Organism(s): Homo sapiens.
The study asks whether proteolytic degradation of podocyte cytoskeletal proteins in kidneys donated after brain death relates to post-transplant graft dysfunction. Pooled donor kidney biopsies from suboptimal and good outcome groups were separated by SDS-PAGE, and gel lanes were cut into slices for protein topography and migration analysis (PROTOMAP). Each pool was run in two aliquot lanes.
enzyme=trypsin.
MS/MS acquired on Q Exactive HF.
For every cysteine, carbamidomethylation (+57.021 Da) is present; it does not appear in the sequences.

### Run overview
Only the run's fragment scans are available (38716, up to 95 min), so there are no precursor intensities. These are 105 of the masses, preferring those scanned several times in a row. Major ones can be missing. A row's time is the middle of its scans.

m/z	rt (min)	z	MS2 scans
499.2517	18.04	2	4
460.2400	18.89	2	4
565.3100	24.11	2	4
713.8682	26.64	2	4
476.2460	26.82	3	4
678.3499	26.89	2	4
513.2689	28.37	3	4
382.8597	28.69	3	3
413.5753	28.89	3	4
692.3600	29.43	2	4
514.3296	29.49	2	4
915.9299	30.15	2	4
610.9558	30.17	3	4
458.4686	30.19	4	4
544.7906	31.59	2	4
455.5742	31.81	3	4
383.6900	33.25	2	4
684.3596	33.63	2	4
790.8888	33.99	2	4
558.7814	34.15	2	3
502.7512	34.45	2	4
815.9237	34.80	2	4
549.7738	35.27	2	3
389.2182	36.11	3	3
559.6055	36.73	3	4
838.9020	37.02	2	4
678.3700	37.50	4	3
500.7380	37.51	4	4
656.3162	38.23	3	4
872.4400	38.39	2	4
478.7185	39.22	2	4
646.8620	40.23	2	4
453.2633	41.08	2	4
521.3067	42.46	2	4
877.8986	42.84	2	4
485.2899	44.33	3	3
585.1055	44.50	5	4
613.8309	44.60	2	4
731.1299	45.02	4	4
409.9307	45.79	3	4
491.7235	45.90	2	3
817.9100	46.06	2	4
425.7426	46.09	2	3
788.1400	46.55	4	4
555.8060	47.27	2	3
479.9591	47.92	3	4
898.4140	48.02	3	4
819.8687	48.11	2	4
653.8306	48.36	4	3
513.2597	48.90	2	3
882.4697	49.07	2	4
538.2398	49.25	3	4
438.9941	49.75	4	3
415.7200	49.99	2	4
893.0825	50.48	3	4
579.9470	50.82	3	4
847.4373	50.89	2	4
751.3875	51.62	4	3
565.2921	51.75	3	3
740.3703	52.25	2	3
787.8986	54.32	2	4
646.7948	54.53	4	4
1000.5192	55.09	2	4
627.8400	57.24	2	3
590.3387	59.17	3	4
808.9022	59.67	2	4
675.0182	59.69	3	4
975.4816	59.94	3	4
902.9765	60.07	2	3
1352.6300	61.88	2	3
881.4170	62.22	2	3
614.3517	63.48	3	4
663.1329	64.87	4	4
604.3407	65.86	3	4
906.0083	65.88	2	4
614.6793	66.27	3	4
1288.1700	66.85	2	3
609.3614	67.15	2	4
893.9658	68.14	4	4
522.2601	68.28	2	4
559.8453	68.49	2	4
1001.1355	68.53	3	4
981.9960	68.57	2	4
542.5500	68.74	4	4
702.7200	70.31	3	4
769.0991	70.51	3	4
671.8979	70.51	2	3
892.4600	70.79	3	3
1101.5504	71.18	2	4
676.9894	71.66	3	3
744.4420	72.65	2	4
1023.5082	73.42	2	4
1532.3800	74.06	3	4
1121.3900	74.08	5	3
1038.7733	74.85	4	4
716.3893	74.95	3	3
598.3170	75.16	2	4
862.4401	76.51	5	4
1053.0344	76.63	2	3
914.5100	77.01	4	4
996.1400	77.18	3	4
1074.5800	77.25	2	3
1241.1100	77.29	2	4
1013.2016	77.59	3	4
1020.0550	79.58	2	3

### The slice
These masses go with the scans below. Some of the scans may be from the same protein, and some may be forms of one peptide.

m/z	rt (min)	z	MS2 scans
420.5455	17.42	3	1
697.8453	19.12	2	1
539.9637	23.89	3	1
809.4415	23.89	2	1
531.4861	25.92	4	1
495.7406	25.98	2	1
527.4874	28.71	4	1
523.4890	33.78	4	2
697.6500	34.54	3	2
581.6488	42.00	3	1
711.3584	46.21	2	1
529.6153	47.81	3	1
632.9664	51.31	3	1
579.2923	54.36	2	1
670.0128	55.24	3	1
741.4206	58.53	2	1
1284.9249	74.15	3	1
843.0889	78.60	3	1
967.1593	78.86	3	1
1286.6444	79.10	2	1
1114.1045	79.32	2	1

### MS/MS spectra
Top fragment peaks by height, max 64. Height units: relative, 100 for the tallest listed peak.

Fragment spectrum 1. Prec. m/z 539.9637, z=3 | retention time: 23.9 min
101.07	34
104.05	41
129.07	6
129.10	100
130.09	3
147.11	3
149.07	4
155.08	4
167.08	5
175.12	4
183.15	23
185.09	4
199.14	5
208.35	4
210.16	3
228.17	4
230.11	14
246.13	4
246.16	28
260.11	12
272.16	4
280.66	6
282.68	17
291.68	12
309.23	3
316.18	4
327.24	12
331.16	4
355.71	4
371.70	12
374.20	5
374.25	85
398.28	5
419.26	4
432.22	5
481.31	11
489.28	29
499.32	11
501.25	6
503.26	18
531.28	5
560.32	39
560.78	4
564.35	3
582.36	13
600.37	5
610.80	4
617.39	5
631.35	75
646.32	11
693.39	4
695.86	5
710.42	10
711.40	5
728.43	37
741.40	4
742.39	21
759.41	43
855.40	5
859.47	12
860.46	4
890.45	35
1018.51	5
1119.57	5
Peak annotations:
* 101.07 = imm(Q)
* 104.05 = imm(M)
* 129.10 = y1-H2O
* 130.09 = y1-NH3
* 147.11 = y1
* 199.14 = int VV
* 210.16 = b2-H2O
* 228.17 = b2
* 230.11 = int TQ
* 260.11 = int QM
* 280.66 = y5++
* 291.68 = b6-H2O++
* 309.23 = b3-H2O
* 316.18 = y6++
* 327.24 = b3
* 331.16 = int TTQ
* 355.71 = b7-H2O++
* 371.70 = y7-NH3++
* 374.25 = y3
* 398.28 = b4
* 481.31 = b5-H2O
* 489.28 = y4
* 499.32 = b5
* 560.32 = y5
* 582.36 = b6-H2O
* 600.37 = b6
* 610.80 = y11++
* 631.35 = y6
* 646.32 = y12++
* 695.86 = y13++
* 710.42 = b7-H2O
* 711.40 = b7-NH3
* 728.43 = b7
* 741.40 = y7-H2O
* 742.39 = y7-NH3
* 759.41 = y7
* 859.47 = b8
* 890.45 = y8
* 1018.51 = y9
Candidates, best first:
#1 KVVATTQMQAADARK: 0.99

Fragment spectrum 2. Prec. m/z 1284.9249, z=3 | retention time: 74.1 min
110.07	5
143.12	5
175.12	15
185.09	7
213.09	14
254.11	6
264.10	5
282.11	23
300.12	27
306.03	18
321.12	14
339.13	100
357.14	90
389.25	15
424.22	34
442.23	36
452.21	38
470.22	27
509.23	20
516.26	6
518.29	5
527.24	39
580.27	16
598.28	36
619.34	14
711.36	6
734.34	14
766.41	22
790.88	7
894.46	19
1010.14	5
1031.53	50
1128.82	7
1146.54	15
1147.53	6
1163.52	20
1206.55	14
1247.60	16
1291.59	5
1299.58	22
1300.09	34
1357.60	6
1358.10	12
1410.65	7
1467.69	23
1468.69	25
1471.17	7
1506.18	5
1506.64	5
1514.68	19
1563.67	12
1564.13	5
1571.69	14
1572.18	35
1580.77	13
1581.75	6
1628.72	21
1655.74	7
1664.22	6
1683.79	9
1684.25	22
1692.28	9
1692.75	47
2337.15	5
Peak annotations:
* 110.07 = imm(H)
* 175.12 = y1
* 185.09 = a2
* 213.09 = b2
* 282.11 = b3-H2O
* 300.12 = b3
* 339.13 = b4-H2O
* 357.14 = b4
* 389.25 = y3
* 442.23 = a5
* 452.21 = b5-H2O
* 470.22 = b5
* 509.23 = b6-H2O
* 516.26 = y8++
* 518.29 = y4
* 527.24 = b6
* 580.27 = b7-H2O
* 598.28 = b7
* 619.34 = y5
* 711.36 = b8
* 734.34 = y12++
* 766.41 = y6
* 790.88 = y13++
* 894.46 = y7
* 1031.53 = y8
* 1146.54 = y9
* 1206.55 = y20++
* 1247.60 = y10
* 1299.58 = y21++
* 1410.65 = y11
* 1467.69 = y12
* 1468.69 = y12 iso1
* 1571.69 = y26++
* 1580.77 = y13
* 1692.28 = y29++
Candidates, best first:
#1 [Delta:H(2)C(2)]-EGSGIGAIDSNLDWSHNFTNMLGYTDHQFTELTR: 0.90

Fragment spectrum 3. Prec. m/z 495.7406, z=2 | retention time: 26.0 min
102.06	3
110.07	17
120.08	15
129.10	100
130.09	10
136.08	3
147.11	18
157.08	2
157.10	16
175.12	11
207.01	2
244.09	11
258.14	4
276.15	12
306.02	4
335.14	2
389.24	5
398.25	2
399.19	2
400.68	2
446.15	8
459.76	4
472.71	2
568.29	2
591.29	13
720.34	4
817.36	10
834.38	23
Peak annotations:
* 102.06 = imm(E)
* 129.10 = a2
* 130.09 = y1-NH3
* 147.11 = y1
* 157.10 = b2
* 244.09 = int NE
* 258.14 = y2-H2O
* 276.15 = y2
* 389.24 = y3
* 446.15 = int NESD
* 591.29 = y5
* 720.34 = y6
* 817.36 = y7-NH3
* 834.38 = y7
Candidates, best first:
#1 GVNESDIEK: 0.99

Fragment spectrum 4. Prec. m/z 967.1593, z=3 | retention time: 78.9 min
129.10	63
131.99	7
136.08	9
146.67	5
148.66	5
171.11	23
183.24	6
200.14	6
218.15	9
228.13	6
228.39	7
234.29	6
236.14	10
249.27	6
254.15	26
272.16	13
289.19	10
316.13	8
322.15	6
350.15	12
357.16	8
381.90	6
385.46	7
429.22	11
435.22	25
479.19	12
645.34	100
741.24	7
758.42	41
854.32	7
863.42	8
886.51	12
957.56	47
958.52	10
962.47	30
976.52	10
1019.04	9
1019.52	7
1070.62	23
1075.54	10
Peak annotations:
* 129.10 = y1-H2O
* 136.08 = imm(Y)
* 171.11 = int VA
* 200.14 = y2-H2O
* 218.15 = y2
* 254.15 = b2-H2O
* 272.16 = b2
* 289.19 = y3
* 316.13 = int WE
* 322.15 = int YW-CO
* 350.15 = int YW
* 429.22 = int WEL
* 435.22 = b3
* 479.19 = int YWE
* 645.34 = y6
* 758.42 = y7
* 863.42 = b6
* 886.51 = y8
* 957.56 = y9
* 958.52 = b7-H2O
* 962.47 = y17++
* 976.52 = b7
* 1019.04 = y18++
* 1070.62 = y10
Candidates, best first:
#1 [Acetyl]-TKYWELIYEDSMDLIAKLPCVAAK: 0.35

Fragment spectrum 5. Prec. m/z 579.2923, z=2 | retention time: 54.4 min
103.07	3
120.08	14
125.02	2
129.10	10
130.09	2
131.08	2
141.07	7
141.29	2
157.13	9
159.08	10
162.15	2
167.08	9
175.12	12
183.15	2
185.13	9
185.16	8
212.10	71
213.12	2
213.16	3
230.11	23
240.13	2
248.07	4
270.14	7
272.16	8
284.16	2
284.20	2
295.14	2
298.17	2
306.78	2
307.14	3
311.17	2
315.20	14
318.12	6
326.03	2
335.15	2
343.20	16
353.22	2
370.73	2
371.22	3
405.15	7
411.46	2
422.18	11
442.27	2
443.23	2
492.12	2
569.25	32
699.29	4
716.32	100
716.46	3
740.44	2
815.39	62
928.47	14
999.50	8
Peak annotations:
* 120.08 = imm(F)
* 131.08 = a2
* 141.07 = b2-H2O
* 157.13 = int AL-CO
* 159.08 = b2
* 175.12 = y1
* 185.13 = int AL
* 185.16 = int LV-CO
* 212.10 = b3-H2O
* 213.16 = int LV
* 230.11 = b3
* 248.07 = int SC
* 272.16 = int SAL
* 284.20 = int ALV
* 295.14 = int FF
* 315.20 = a4
* 318.12 = y2-NH3
* 335.15 = y2
* 343.20 = b4
* 405.15 = y3-NH3
* 422.18 = y3
* 442.27 = b5
* 569.25 = y4
* 699.29 = y5-NH3
* 716.32 = y5
* 815.39 = y6
* 928.47 = y7
* 999.50 = y8
Candidates, best first:
#1 ASALVFFSCR: 0.99

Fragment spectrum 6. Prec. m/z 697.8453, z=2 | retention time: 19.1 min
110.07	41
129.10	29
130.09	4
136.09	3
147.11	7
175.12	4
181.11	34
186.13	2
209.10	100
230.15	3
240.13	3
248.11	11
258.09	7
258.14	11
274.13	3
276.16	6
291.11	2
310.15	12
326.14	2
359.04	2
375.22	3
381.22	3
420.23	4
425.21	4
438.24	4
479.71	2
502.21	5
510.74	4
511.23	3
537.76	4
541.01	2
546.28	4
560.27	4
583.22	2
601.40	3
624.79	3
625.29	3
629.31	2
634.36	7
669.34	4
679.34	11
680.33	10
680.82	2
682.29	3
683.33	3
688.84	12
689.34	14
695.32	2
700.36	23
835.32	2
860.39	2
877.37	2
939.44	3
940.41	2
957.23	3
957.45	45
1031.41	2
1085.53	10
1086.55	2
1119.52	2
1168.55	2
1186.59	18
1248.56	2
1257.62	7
Peak annotations:
* 110.07 = imm(H)
* 129.10 = y1-H2O
* 130.09 = y1-NH3
* 147.11 = y1
* 181.11 = a2
* 209.10 = b2
* 230.15 = int TK
* 258.09 = int PC
* 258.14 = y2-H2O
* 276.16 = y2
* 310.15 = b3
* 326.14 = int PNN
* 375.22 = y3
* 420.23 = b4-H2O
* 425.21 = int PNNV
* 438.24 = b4
* 510.74 = b9++
* 560.27 = b10++
* 624.79 = b11++
* 625.29 = b11++ iso1
* 629.31 = y11++
* 682.29 = int PCPNNV
* 683.33 = y6-NH3
* 688.84 = prec-H2O++
* 689.34 = prec-NH3++
* 695.32 = b6
* 700.36 = y6
* 860.39 = y7
* 939.44 = y8-H2O
* 940.41 = y8-NH3
* 957.45 = y8
* 1085.53 = y9
* 1119.52 = b10
* 1186.59 = y10
* 1248.56 = b11
* 1257.62 = y11
Candidates, best first:
#1 HATKPCPNNVEK: 0.99

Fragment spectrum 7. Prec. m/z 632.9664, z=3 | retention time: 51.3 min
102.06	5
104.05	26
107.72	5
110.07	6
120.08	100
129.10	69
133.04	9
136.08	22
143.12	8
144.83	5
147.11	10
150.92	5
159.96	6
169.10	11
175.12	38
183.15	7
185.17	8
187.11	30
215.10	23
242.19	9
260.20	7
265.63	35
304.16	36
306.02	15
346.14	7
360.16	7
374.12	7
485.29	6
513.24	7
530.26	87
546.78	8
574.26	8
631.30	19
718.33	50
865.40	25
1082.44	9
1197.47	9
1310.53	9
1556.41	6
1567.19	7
Peak annotations:
* 102.06 = imm(E)
* 104.05 = imm(M)
* 120.08 = imm(F)
* 133.04 = imm(C(cam))
* 175.12 = y1
* 187.11 = a2
* 215.10 = b2
* 242.19 = int LK
* 265.63 = y4++
* 304.16 = y2
* 346.14 = b3
* 360.16 = int DML
* 513.24 = y4-NH3
* 530.26 = y4
* 631.30 = y5
* 718.33 = y6
* 865.40 = y7
* 1197.47 = y10
Candidates, best first:
#1 VDMLKLDGCFSTPEER: 0.99

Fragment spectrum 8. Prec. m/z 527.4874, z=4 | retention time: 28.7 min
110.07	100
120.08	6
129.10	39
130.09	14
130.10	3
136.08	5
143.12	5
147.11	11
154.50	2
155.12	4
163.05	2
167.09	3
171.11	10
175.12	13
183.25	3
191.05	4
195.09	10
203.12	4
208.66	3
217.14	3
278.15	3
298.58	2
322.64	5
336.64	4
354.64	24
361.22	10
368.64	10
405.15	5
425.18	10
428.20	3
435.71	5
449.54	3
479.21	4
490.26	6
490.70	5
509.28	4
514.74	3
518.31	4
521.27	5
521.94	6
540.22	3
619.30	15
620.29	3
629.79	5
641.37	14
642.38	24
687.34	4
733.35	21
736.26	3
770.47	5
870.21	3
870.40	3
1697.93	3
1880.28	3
Peak annotations:
* 110.07 = imm(H)
* 143.12 = int VA-CO
* 167.09 = a2
* 171.11 = int VA
* 175.12 = y1
* 195.09 = b2
* 361.22 = y3
* 368.64 = b6++
* 425.18 = b7++
* 435.71 = y7++
* 490.26 = y4
* 490.70 = b8++
* 514.74 = y9++
* 619.30 = y5
* 629.79 = y11++
* 733.35 = y6
* 736.26 = b6
* 870.40 = y7
Candidates, best first:
#1 HGPM[Oxidation]CHLMVASHNEESVR: 0.99

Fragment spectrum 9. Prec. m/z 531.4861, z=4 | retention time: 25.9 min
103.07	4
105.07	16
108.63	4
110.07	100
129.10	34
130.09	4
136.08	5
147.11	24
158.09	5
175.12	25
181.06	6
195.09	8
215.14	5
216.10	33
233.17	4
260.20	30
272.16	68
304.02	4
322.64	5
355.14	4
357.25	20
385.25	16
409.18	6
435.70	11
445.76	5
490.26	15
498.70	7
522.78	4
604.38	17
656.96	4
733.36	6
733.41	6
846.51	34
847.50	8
Relative to scan 8, the neutral mass is about 15.99 Da heavier. Recurring here: that scan's b2, y1, y4, y6 and y7++. Shifted by that mass, divided by the ion's charge: that scan's b8++ to 498.70.
Peak annotations:
* 110.07 = imm(H)
* 158.09 = y1-NH3
* 175.12 = y1
* 195.09 = b2
* 435.70 = y7++
* 490.26 = y4
* 498.70 = b8++
* 733.36 = y6
Candidates, best first:
#1 HGPM[Oxidation]CHLM[Oxidation]VASHNEESVR: 0.90

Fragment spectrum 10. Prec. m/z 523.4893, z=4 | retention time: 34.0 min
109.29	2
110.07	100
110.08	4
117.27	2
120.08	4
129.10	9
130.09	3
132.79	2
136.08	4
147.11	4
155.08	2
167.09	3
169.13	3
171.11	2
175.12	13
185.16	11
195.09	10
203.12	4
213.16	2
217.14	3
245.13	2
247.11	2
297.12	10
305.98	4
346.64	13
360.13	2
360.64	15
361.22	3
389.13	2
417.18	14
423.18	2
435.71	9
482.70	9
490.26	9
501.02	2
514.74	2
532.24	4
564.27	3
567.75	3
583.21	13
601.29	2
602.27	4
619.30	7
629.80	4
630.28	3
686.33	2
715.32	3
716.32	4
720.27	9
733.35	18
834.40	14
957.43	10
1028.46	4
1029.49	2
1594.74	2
Relative to scan 8, the neutral mass is about 15.99 Da lighter. Recurring here: scan 8's y1, y3, y4, y5, y6, y7++, y9++ and y11++. Moved by the same mass, divided by the ion's charge: that scan's b6 to 720.27, b6++ to 360.64, b7++ to 417.18, b8++ to 482.70.
Peak annotations:
* 110.07 = imm(H)
* 155.08 = int GP
* 167.09 = a2
* 171.11 = int VA
* 175.12 = y1
* 195.09 = b2
* 217.14 = int LM-CO
* 245.13 = int LM
* 360.64 = b6++
* 361.22 = y3
* 389.13 = int PMC
* 417.18 = b7++
* 423.18 = b4
* 435.71 = y7++
* 482.70 = b8++
* 490.26 = y4
* 514.74 = y9++
* 532.24 = b9++
* 564.27 = y10++
* 567.75 = b10++
* 583.21 = b5
* 601.29 = y5-H2O
* 602.27 = y5-NH3
* 619.30 = y5
* 629.80 = y11++
* 686.33 = y12++
* 716.32 = y6-NH3
* 720.27 = b6
* 733.35 = y6
* 957.43 = y8
* 1028.46 = y9
Candidates, best first:
#1 HGPMCHLMVASHNEESVR: 0.99

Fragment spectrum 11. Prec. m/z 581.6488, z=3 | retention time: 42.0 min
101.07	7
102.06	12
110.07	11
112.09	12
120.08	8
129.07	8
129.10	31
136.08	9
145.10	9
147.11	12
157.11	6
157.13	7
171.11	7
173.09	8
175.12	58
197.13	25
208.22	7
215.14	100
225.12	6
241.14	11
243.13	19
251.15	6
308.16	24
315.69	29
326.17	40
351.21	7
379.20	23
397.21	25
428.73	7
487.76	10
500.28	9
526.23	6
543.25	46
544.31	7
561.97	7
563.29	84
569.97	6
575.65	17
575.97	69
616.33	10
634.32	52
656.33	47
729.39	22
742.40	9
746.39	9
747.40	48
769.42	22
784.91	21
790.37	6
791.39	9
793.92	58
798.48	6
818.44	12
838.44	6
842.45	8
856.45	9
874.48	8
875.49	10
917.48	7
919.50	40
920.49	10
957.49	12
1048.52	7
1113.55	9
Peak annotations:
* 101.07 = imm(Q)
* 102.06 = imm(E)
* 112.09 = imm(R-NH3)
* 157.11 = y1-H2O
* 175.12 = y1
* 315.69 = y4++
* 428.73 = b7++
* 487.76 = y7++
* 500.28 = y3-NH3
* 526.23 = b4-NH3
* 543.25 = b4
* 544.31 = y8++
* 575.65 = prec-H2O+++
* 575.97 = prec-NH3+++
* 656.33 = b5
* 729.39 = y11++
* 742.40 = y5-NH3
* 769.42 = b6
* 784.91 = b12++
* 793.92 = y12++
* 838.44 = b7-H2O
* 856.45 = b7
* 957.49 = y7-NH3
* 1113.55 = b9
Candidates, best first:
#1 REQELLSQELWRR: 0.99
Probable co-eluting peptide: EITALAPSTMK [z=2] - y1 147.11, b2 243.13, y3 379.20, y5 563.29, y6 634.32, y8 818.44

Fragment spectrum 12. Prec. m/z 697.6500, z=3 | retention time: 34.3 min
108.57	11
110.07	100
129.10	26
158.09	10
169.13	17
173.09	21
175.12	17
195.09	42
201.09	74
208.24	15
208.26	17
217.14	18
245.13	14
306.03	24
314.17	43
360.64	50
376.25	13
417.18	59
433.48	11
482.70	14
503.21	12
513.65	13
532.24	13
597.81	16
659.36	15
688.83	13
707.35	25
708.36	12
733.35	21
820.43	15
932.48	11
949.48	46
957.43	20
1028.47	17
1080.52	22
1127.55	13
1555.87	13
Same neutral mass as scan 10, at another charge and at about the same time. The peaks in common include scan 10's b6++, b7++, b8++, b9++, y1, y6, y8 and y9.
Peak annotations:
* 110.07 = imm(H)
* 175.12 = y1
* 195.09 = b2
* 217.14 = int LM-CO
* 245.13 = int LM
* 360.64 = b6++
* 417.18 = b7++
* 482.70 = b8++
* 532.24 = b9++
* 733.35 = y6
* 957.43 = y8
* 1028.47 = y9
* 1127.55 = y10
Candidates, best first:
#1 HGPMCHLMVASHNEESVR: 0.90

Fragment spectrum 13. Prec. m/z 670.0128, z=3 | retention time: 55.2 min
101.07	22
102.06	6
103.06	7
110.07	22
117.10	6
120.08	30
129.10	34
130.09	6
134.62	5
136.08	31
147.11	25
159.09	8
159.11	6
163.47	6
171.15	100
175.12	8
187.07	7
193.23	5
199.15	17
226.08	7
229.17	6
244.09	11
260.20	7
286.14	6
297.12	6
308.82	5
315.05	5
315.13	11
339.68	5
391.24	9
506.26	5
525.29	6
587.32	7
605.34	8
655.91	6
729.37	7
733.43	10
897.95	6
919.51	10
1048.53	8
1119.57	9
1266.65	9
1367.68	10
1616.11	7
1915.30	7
Peak annotations:
* 101.07 = imm(Q)
* 102.06 = imm(E)
* 120.08 = imm(F)
* 129.10 = y1-H2O
* 130.09 = y1-NH3
* 147.11 = y1
* 159.09 = imm(W)
* 171.15 = a2
* 187.07 = int DA
* 199.15 = b2
* 244.09 = int QD
* 260.20 = y2
* 315.13 = int QDA
* 391.24 = y3
* 506.26 = y4
* 587.32 = y5-H2O
* 605.34 = y5
* 733.43 = y6
* 919.51 = y7
* 1119.57 = y9
* 1266.65 = y10
* 1367.68 = y11
Candidates, best first:
#1 VVQDAQTFAEWKVDMLK: 0.99

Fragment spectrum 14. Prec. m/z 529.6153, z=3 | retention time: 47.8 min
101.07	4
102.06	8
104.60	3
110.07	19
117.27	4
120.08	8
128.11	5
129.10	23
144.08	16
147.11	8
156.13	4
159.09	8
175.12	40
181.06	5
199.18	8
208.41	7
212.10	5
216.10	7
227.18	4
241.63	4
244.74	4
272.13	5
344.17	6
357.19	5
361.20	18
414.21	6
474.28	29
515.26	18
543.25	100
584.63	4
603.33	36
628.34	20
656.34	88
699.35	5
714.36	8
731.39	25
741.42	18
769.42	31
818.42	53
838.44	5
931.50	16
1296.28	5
Relative to scan 11, the neutral mass is about 156.10 Da lighter. Shared peaks include that scan's b4, b5, b6 and y1.
Peak annotations:
* 101.07 = imm(Q)
* 102.06 = imm(E)
* 159.09 = imm(W)
* 175.12 = y1
* 199.18 = int LL-CO
* 216.10 = int SQ
* 227.18 = int LL
* 272.13 = b4++
* 344.17 = y2-NH3
* 357.19 = y5-H2O++
* 361.20 = y2
* 414.21 = b3
* 474.28 = y3
* 515.26 = a4
* 543.25 = b4
* 603.33 = y4
* 628.34 = a5
* 656.34 = b5
* 714.36 = y5-NH3
* 731.39 = y5
* 741.42 = a6
* 769.42 = b6
* 818.42 = y6
* 838.44 = b7-H2O
* 931.50 = y7
Candidates, best first:
#1 REQELLSQELWR: 0.99

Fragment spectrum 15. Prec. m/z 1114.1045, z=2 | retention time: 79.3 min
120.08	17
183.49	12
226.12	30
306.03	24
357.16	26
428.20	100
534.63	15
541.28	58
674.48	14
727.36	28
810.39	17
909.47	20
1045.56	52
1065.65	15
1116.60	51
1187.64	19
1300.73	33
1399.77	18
Peak annotations:
* 226.12 = b2
* 357.16 = b3
* 428.20 = b4
* 541.28 = b5
* 727.36 = b6
* 810.39 = b7-H2O
* 909.47 = b8-H2O
* 1045.56 = y9
* 1116.60 = y10
* 1187.64 = y11
* 1300.73 = y12
Candidates, best first:
#1 [Delta:H(2)C(2)]-AQMALWTVLAAPLLMSTDLR: 0.40

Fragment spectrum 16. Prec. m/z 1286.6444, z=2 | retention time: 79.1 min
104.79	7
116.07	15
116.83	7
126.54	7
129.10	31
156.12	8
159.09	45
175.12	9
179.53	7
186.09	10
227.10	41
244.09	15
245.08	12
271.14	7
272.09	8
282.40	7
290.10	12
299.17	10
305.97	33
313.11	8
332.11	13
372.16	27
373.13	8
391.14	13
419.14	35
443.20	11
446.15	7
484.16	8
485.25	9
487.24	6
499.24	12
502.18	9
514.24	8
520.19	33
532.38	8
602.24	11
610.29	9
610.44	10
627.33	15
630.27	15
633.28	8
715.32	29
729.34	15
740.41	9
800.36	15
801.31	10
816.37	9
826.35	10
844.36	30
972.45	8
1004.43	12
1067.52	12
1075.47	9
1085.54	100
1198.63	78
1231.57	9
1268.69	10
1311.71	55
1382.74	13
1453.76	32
Peak annotations:
* 116.07 = y1
* 129.10 = a2
* 159.09 = imm(W)
* 186.09 = int GQ
* 227.10 = y2-H2O
* 244.09 = int NE
* 245.08 = int DE
* 271.14 = b3
* 272.09 = int SSD-H2O
* 290.10 = int SSD
* 299.17 = int GQL
* 332.11 = int ESD
* 372.16 = int WGQ
* 391.14 = int TSSD
* 419.14 = int SSDE
* 443.20 = int AWGQ
* 446.15 = int NESD
* 485.25 = int WGQL
* 602.24 = b6
* 715.32 = b7
* 816.37 = a8
* 826.35 = b8-H2O
* 844.36 = b8
* 972.45 = b9
* 1067.52 = b10-H2O
* 1085.54 = b10
* 1198.63 = b11
* 1311.71 = b12
* 1382.74 = b13
Candidates, best first:
#1 GVNESDIEKLIIAAWGQLTSSDEP: 0.90

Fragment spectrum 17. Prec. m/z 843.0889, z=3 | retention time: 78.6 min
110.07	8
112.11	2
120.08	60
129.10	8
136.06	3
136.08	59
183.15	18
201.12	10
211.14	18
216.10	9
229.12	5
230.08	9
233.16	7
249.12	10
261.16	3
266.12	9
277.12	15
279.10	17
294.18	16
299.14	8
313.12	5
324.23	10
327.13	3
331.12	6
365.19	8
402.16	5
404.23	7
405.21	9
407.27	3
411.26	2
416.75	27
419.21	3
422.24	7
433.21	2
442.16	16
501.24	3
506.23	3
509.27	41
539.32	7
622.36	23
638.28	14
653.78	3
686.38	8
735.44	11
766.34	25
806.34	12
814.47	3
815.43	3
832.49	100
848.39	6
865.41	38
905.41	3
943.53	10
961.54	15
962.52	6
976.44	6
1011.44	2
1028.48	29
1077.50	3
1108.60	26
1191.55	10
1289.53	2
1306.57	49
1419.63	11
Peak annotations:
* 110.07 = imm(H)
* 120.08 = imm(F)
* 129.10 = y1-H2O
* 136.08 = imm(Y)
* 183.15 = int PL-CO
* 201.12 = int LS
* 211.14 = int PL
* 216.10 = int NT
* 229.12 = int DI
* 230.08 = b2
* 249.12 = int FE-CO
* 266.12 = int HQ
* 277.12 = int FE
* 279.10 = int YD
* 294.18 = y2
* 299.14 = int YY-CO
* 313.12 = b3-H2O
* 324.23 = int PLL
* 327.13 = int YY
* 331.12 = b3
* 365.19 = int VHQ
* 402.16 = b4
* 404.23 = y3-H2O
* 405.21 = y3-NH3
* 411.26 = int PLLS
* 416.75 = y7++
* 422.24 = y3
* 433.21 = b8++
* 442.16 = int YYD
* 501.24 = b5
* 506.23 = b9-NH3++
* 509.27 = y4
* 539.32 = int PLLSQ
* 622.36 = y5
* 638.28 = b6
* 653.78 = b11++
* 686.38 = int PLLSQF
* 735.44 = y6
* 766.34 = b7
* 814.47 = y7-H2O
* 832.49 = y7
* 848.39 = b14++
* 865.41 = b8
* 943.53 = y8-H2O
* 961.54 = y8
* 1011.44 = b9-NH3
* 1028.48 = b9
* 1108.60 = y9
* 1191.55 = b10
* 1289.53 = b11-NH3
* 1306.57 = b11
Candidates, best first:
#1 DNTAVHQVYYDIFEPLLSQFK: 0.99

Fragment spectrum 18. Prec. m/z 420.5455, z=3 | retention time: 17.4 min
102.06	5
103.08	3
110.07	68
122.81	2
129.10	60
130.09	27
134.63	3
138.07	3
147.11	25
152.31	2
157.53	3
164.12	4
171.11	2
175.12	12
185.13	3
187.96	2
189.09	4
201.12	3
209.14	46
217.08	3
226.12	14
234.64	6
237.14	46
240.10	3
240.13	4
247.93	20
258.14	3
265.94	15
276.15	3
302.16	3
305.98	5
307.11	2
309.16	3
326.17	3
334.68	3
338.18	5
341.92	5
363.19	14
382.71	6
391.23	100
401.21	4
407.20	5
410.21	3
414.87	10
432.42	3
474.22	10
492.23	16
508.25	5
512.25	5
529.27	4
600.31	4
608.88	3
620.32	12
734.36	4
Peak annotations:
* 102.06 = imm(E)
* 110.07 = imm(H)
* 129.10 = y1-H2O
* 130.09 = y1-NH3
* 147.11 = y1
* 189.09 = int TS
* 201.12 = int VT
* 209.14 = a2
* 217.08 = int ES
* 237.14 = b2
* 258.14 = y2-H2O
* 276.15 = y2
* 302.16 = y5-NH3++
* 338.18 = b3
* 363.19 = y3
* 407.20 = b4-H2O
* 414.87 = prec-NH3+++
* 474.22 = y4-H2O
* 492.23 = y4
* 508.25 = b5-H2O
* 512.25 = y9++
* 620.32 = y5
* 734.36 = y6
Candidates, best first:
#1 HVTSTNKESEK: 0.99

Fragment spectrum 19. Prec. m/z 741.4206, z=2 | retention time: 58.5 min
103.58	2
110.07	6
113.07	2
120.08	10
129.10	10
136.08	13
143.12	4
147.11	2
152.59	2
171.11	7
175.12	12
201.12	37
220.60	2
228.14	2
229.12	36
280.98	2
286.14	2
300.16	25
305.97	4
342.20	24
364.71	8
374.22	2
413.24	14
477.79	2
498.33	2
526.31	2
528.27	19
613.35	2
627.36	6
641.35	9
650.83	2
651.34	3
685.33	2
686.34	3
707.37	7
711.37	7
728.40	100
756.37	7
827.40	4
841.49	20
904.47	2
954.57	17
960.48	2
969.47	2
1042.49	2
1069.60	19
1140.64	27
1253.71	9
Peak annotations:
* 175.12 = y1
* 201.12 = a2
* 229.12 = b2
* 300.16 = int LAD
* 342.20 = b3
* 364.71 = y6++
* 374.22 = y3
* 413.24 = b4
* 477.79 = y8++
* 528.27 = b5
* 613.35 = a6
* 627.36 = y11++
* 641.35 = b6
* 711.37 = y6-NH3
* 728.40 = y6
* 841.49 = y7
* 954.57 = y8
* 1069.60 = y9
* 1140.64 = y10
* 1253.71 = y11
Candidates, best first:
#1 DILADLIPKEQAR: 0.99

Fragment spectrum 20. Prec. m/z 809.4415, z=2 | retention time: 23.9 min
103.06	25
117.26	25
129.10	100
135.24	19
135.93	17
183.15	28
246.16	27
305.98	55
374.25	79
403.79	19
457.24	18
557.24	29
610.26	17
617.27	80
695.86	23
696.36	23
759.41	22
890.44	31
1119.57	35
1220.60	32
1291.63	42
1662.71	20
The same neutral mass as scan 1, in a different charge state and at about the same time. Shared peaks include that scan's y3, y7, y8 and y13++.
Peak annotations:
* 129.10 = y1-H2O
* 374.25 = y3
* 695.86 = y13++
* 696.36 = y13++ iso1
* 759.41 = y7
* 890.44 = y8
* 1119.57 = y10
* 1220.60 = y11
* 1291.63 = y12
Candidates, best first:
#1 KVVATTQMQAADARK: 0.99

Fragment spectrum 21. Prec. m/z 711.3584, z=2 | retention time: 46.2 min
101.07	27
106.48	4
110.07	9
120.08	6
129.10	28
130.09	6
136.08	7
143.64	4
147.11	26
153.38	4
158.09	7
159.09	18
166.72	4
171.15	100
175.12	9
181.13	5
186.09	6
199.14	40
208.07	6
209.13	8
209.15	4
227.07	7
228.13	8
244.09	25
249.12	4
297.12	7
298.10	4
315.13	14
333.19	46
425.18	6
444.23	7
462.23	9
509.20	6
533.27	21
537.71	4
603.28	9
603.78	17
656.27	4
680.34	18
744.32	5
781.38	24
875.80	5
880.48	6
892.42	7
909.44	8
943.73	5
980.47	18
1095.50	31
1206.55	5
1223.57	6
Relative to scan 13, this peptide measures about 586.31 Da lighter. Recurring here: that scan's b2 and y1. Moved by the same mass: scan 13's y7 to 333.19 (y2 here), y9 to 533.27 (y4 here), y10 to 680.34 (y5 here), y11 to 781.38 (y6 here).
Peak annotations:
* 101.07 = imm(Q)
* 120.08 = imm(F)
* 129.10 = y1-H2O
* 130.09 = y1-NH3
* 147.11 = y1
* 159.09 = imm(W)
* 171.15 = a2
* 181.13 = b2-H2O
* 199.14 = b2
* 228.13 = int VQ
* 244.09 = int QD
* 249.12 = int TF
* 315.13 = int QDA
* 333.19 = y2
* 444.23 = y3-H2O
* 462.23 = y3
* 533.27 = y4
* 603.28 = y10-H2O++
* 603.78 = y10-NH3++
* 680.34 = y5
* 781.38 = y6
* 892.42 = y7-NH3
* 909.44 = y7
* 980.47 = y8
* 1095.50 = y9
* 1206.55 = y10-NH3
* 1223.57 = y10
Candidates, best first:
#1 VVQDAQTFAEWK: 0.99

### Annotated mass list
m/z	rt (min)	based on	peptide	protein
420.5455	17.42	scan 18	HVTSTNKESEK	TINAG
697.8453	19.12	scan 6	HATKPCPNNVEK	TINAG
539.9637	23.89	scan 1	KVVATTQMQAADARK	ANPEP
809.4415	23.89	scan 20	KVVATTQMQAADARK	ANPEP
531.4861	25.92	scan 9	HGPM[Oxidation]CHLM[Oxidation]VASHNEESVR	PRODH2
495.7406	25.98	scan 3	GVNESDIEK	TINAG
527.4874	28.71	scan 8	HGPM[Oxidation]CHLMVASHNEESVR	PRODH2
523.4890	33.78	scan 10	HGPMCHLMVASHNEESVR	PRODH2
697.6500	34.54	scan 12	HGPMCHLMVASHNEESVR	PRODH2
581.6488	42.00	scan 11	REQELLSQELWRR	PRODH2
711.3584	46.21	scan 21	VVQDAQTFAEWK	NAGA
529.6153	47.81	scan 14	REQELLSQELWR	PRODH2
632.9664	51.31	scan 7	VDMLKLDGCFSTPEER	NAGA
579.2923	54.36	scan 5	ASALVFFSCR	NAGA
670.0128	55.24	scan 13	VVQDAQTFAEWKVDMLK	NAGA
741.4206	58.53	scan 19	DILADLIPKEQAR	CS
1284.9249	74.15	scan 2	[Delta:H(2)C(2)]-EGSGIGAIDSNLDWSHNFTNMLGYTDHQFTELTR	CS
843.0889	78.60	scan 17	DNTAVHQVYYDIFEPLLSQFK	FAM151A
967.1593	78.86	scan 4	[Acetyl]-TKYWELIYEDSMDLIAKLPCVAAK (only a guess)	CS, if the peptide is right
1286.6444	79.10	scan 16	GVNESDIEKLIIAAWGQLTSSDEP	TINAG
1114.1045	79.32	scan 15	[Delta:H(2)C(2)]-AQMALWTVLAAPLLMSTDLR (only a guess)	NAGA, if the peptide is right

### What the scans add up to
- Scans 2 and 19: 2 peptides of Citrate synthase, mitochondrial (CS, O75390). These scans cover residues 35-47 and 223-256 of its 466 residues. Scan 4 may belong here too.
- Scans 3, 6, 16 and 18: 4 peptides of Tubulointerstitial nephritis antigen (TINAG, Q9UJW2). These scans cover residues 333-344, 394-404 and 453-476 of its 476 residues.
- Scans 5, 7, 13 and 21: 4 peptides of Alpha-N-acetylgalactosaminidase (NAGA, P17050). These scans cover residues 138-165 and 335-344 of its 411 residues. Scan 15 may belong here too.
- Scans 8, 9, 10, 11, 12 and 14: 3 peptides of Hydroxyproline dehydrogenase (PRODH2, Q9UF12). These scans cover residues 349-366 and 438-450 of its 460 residues.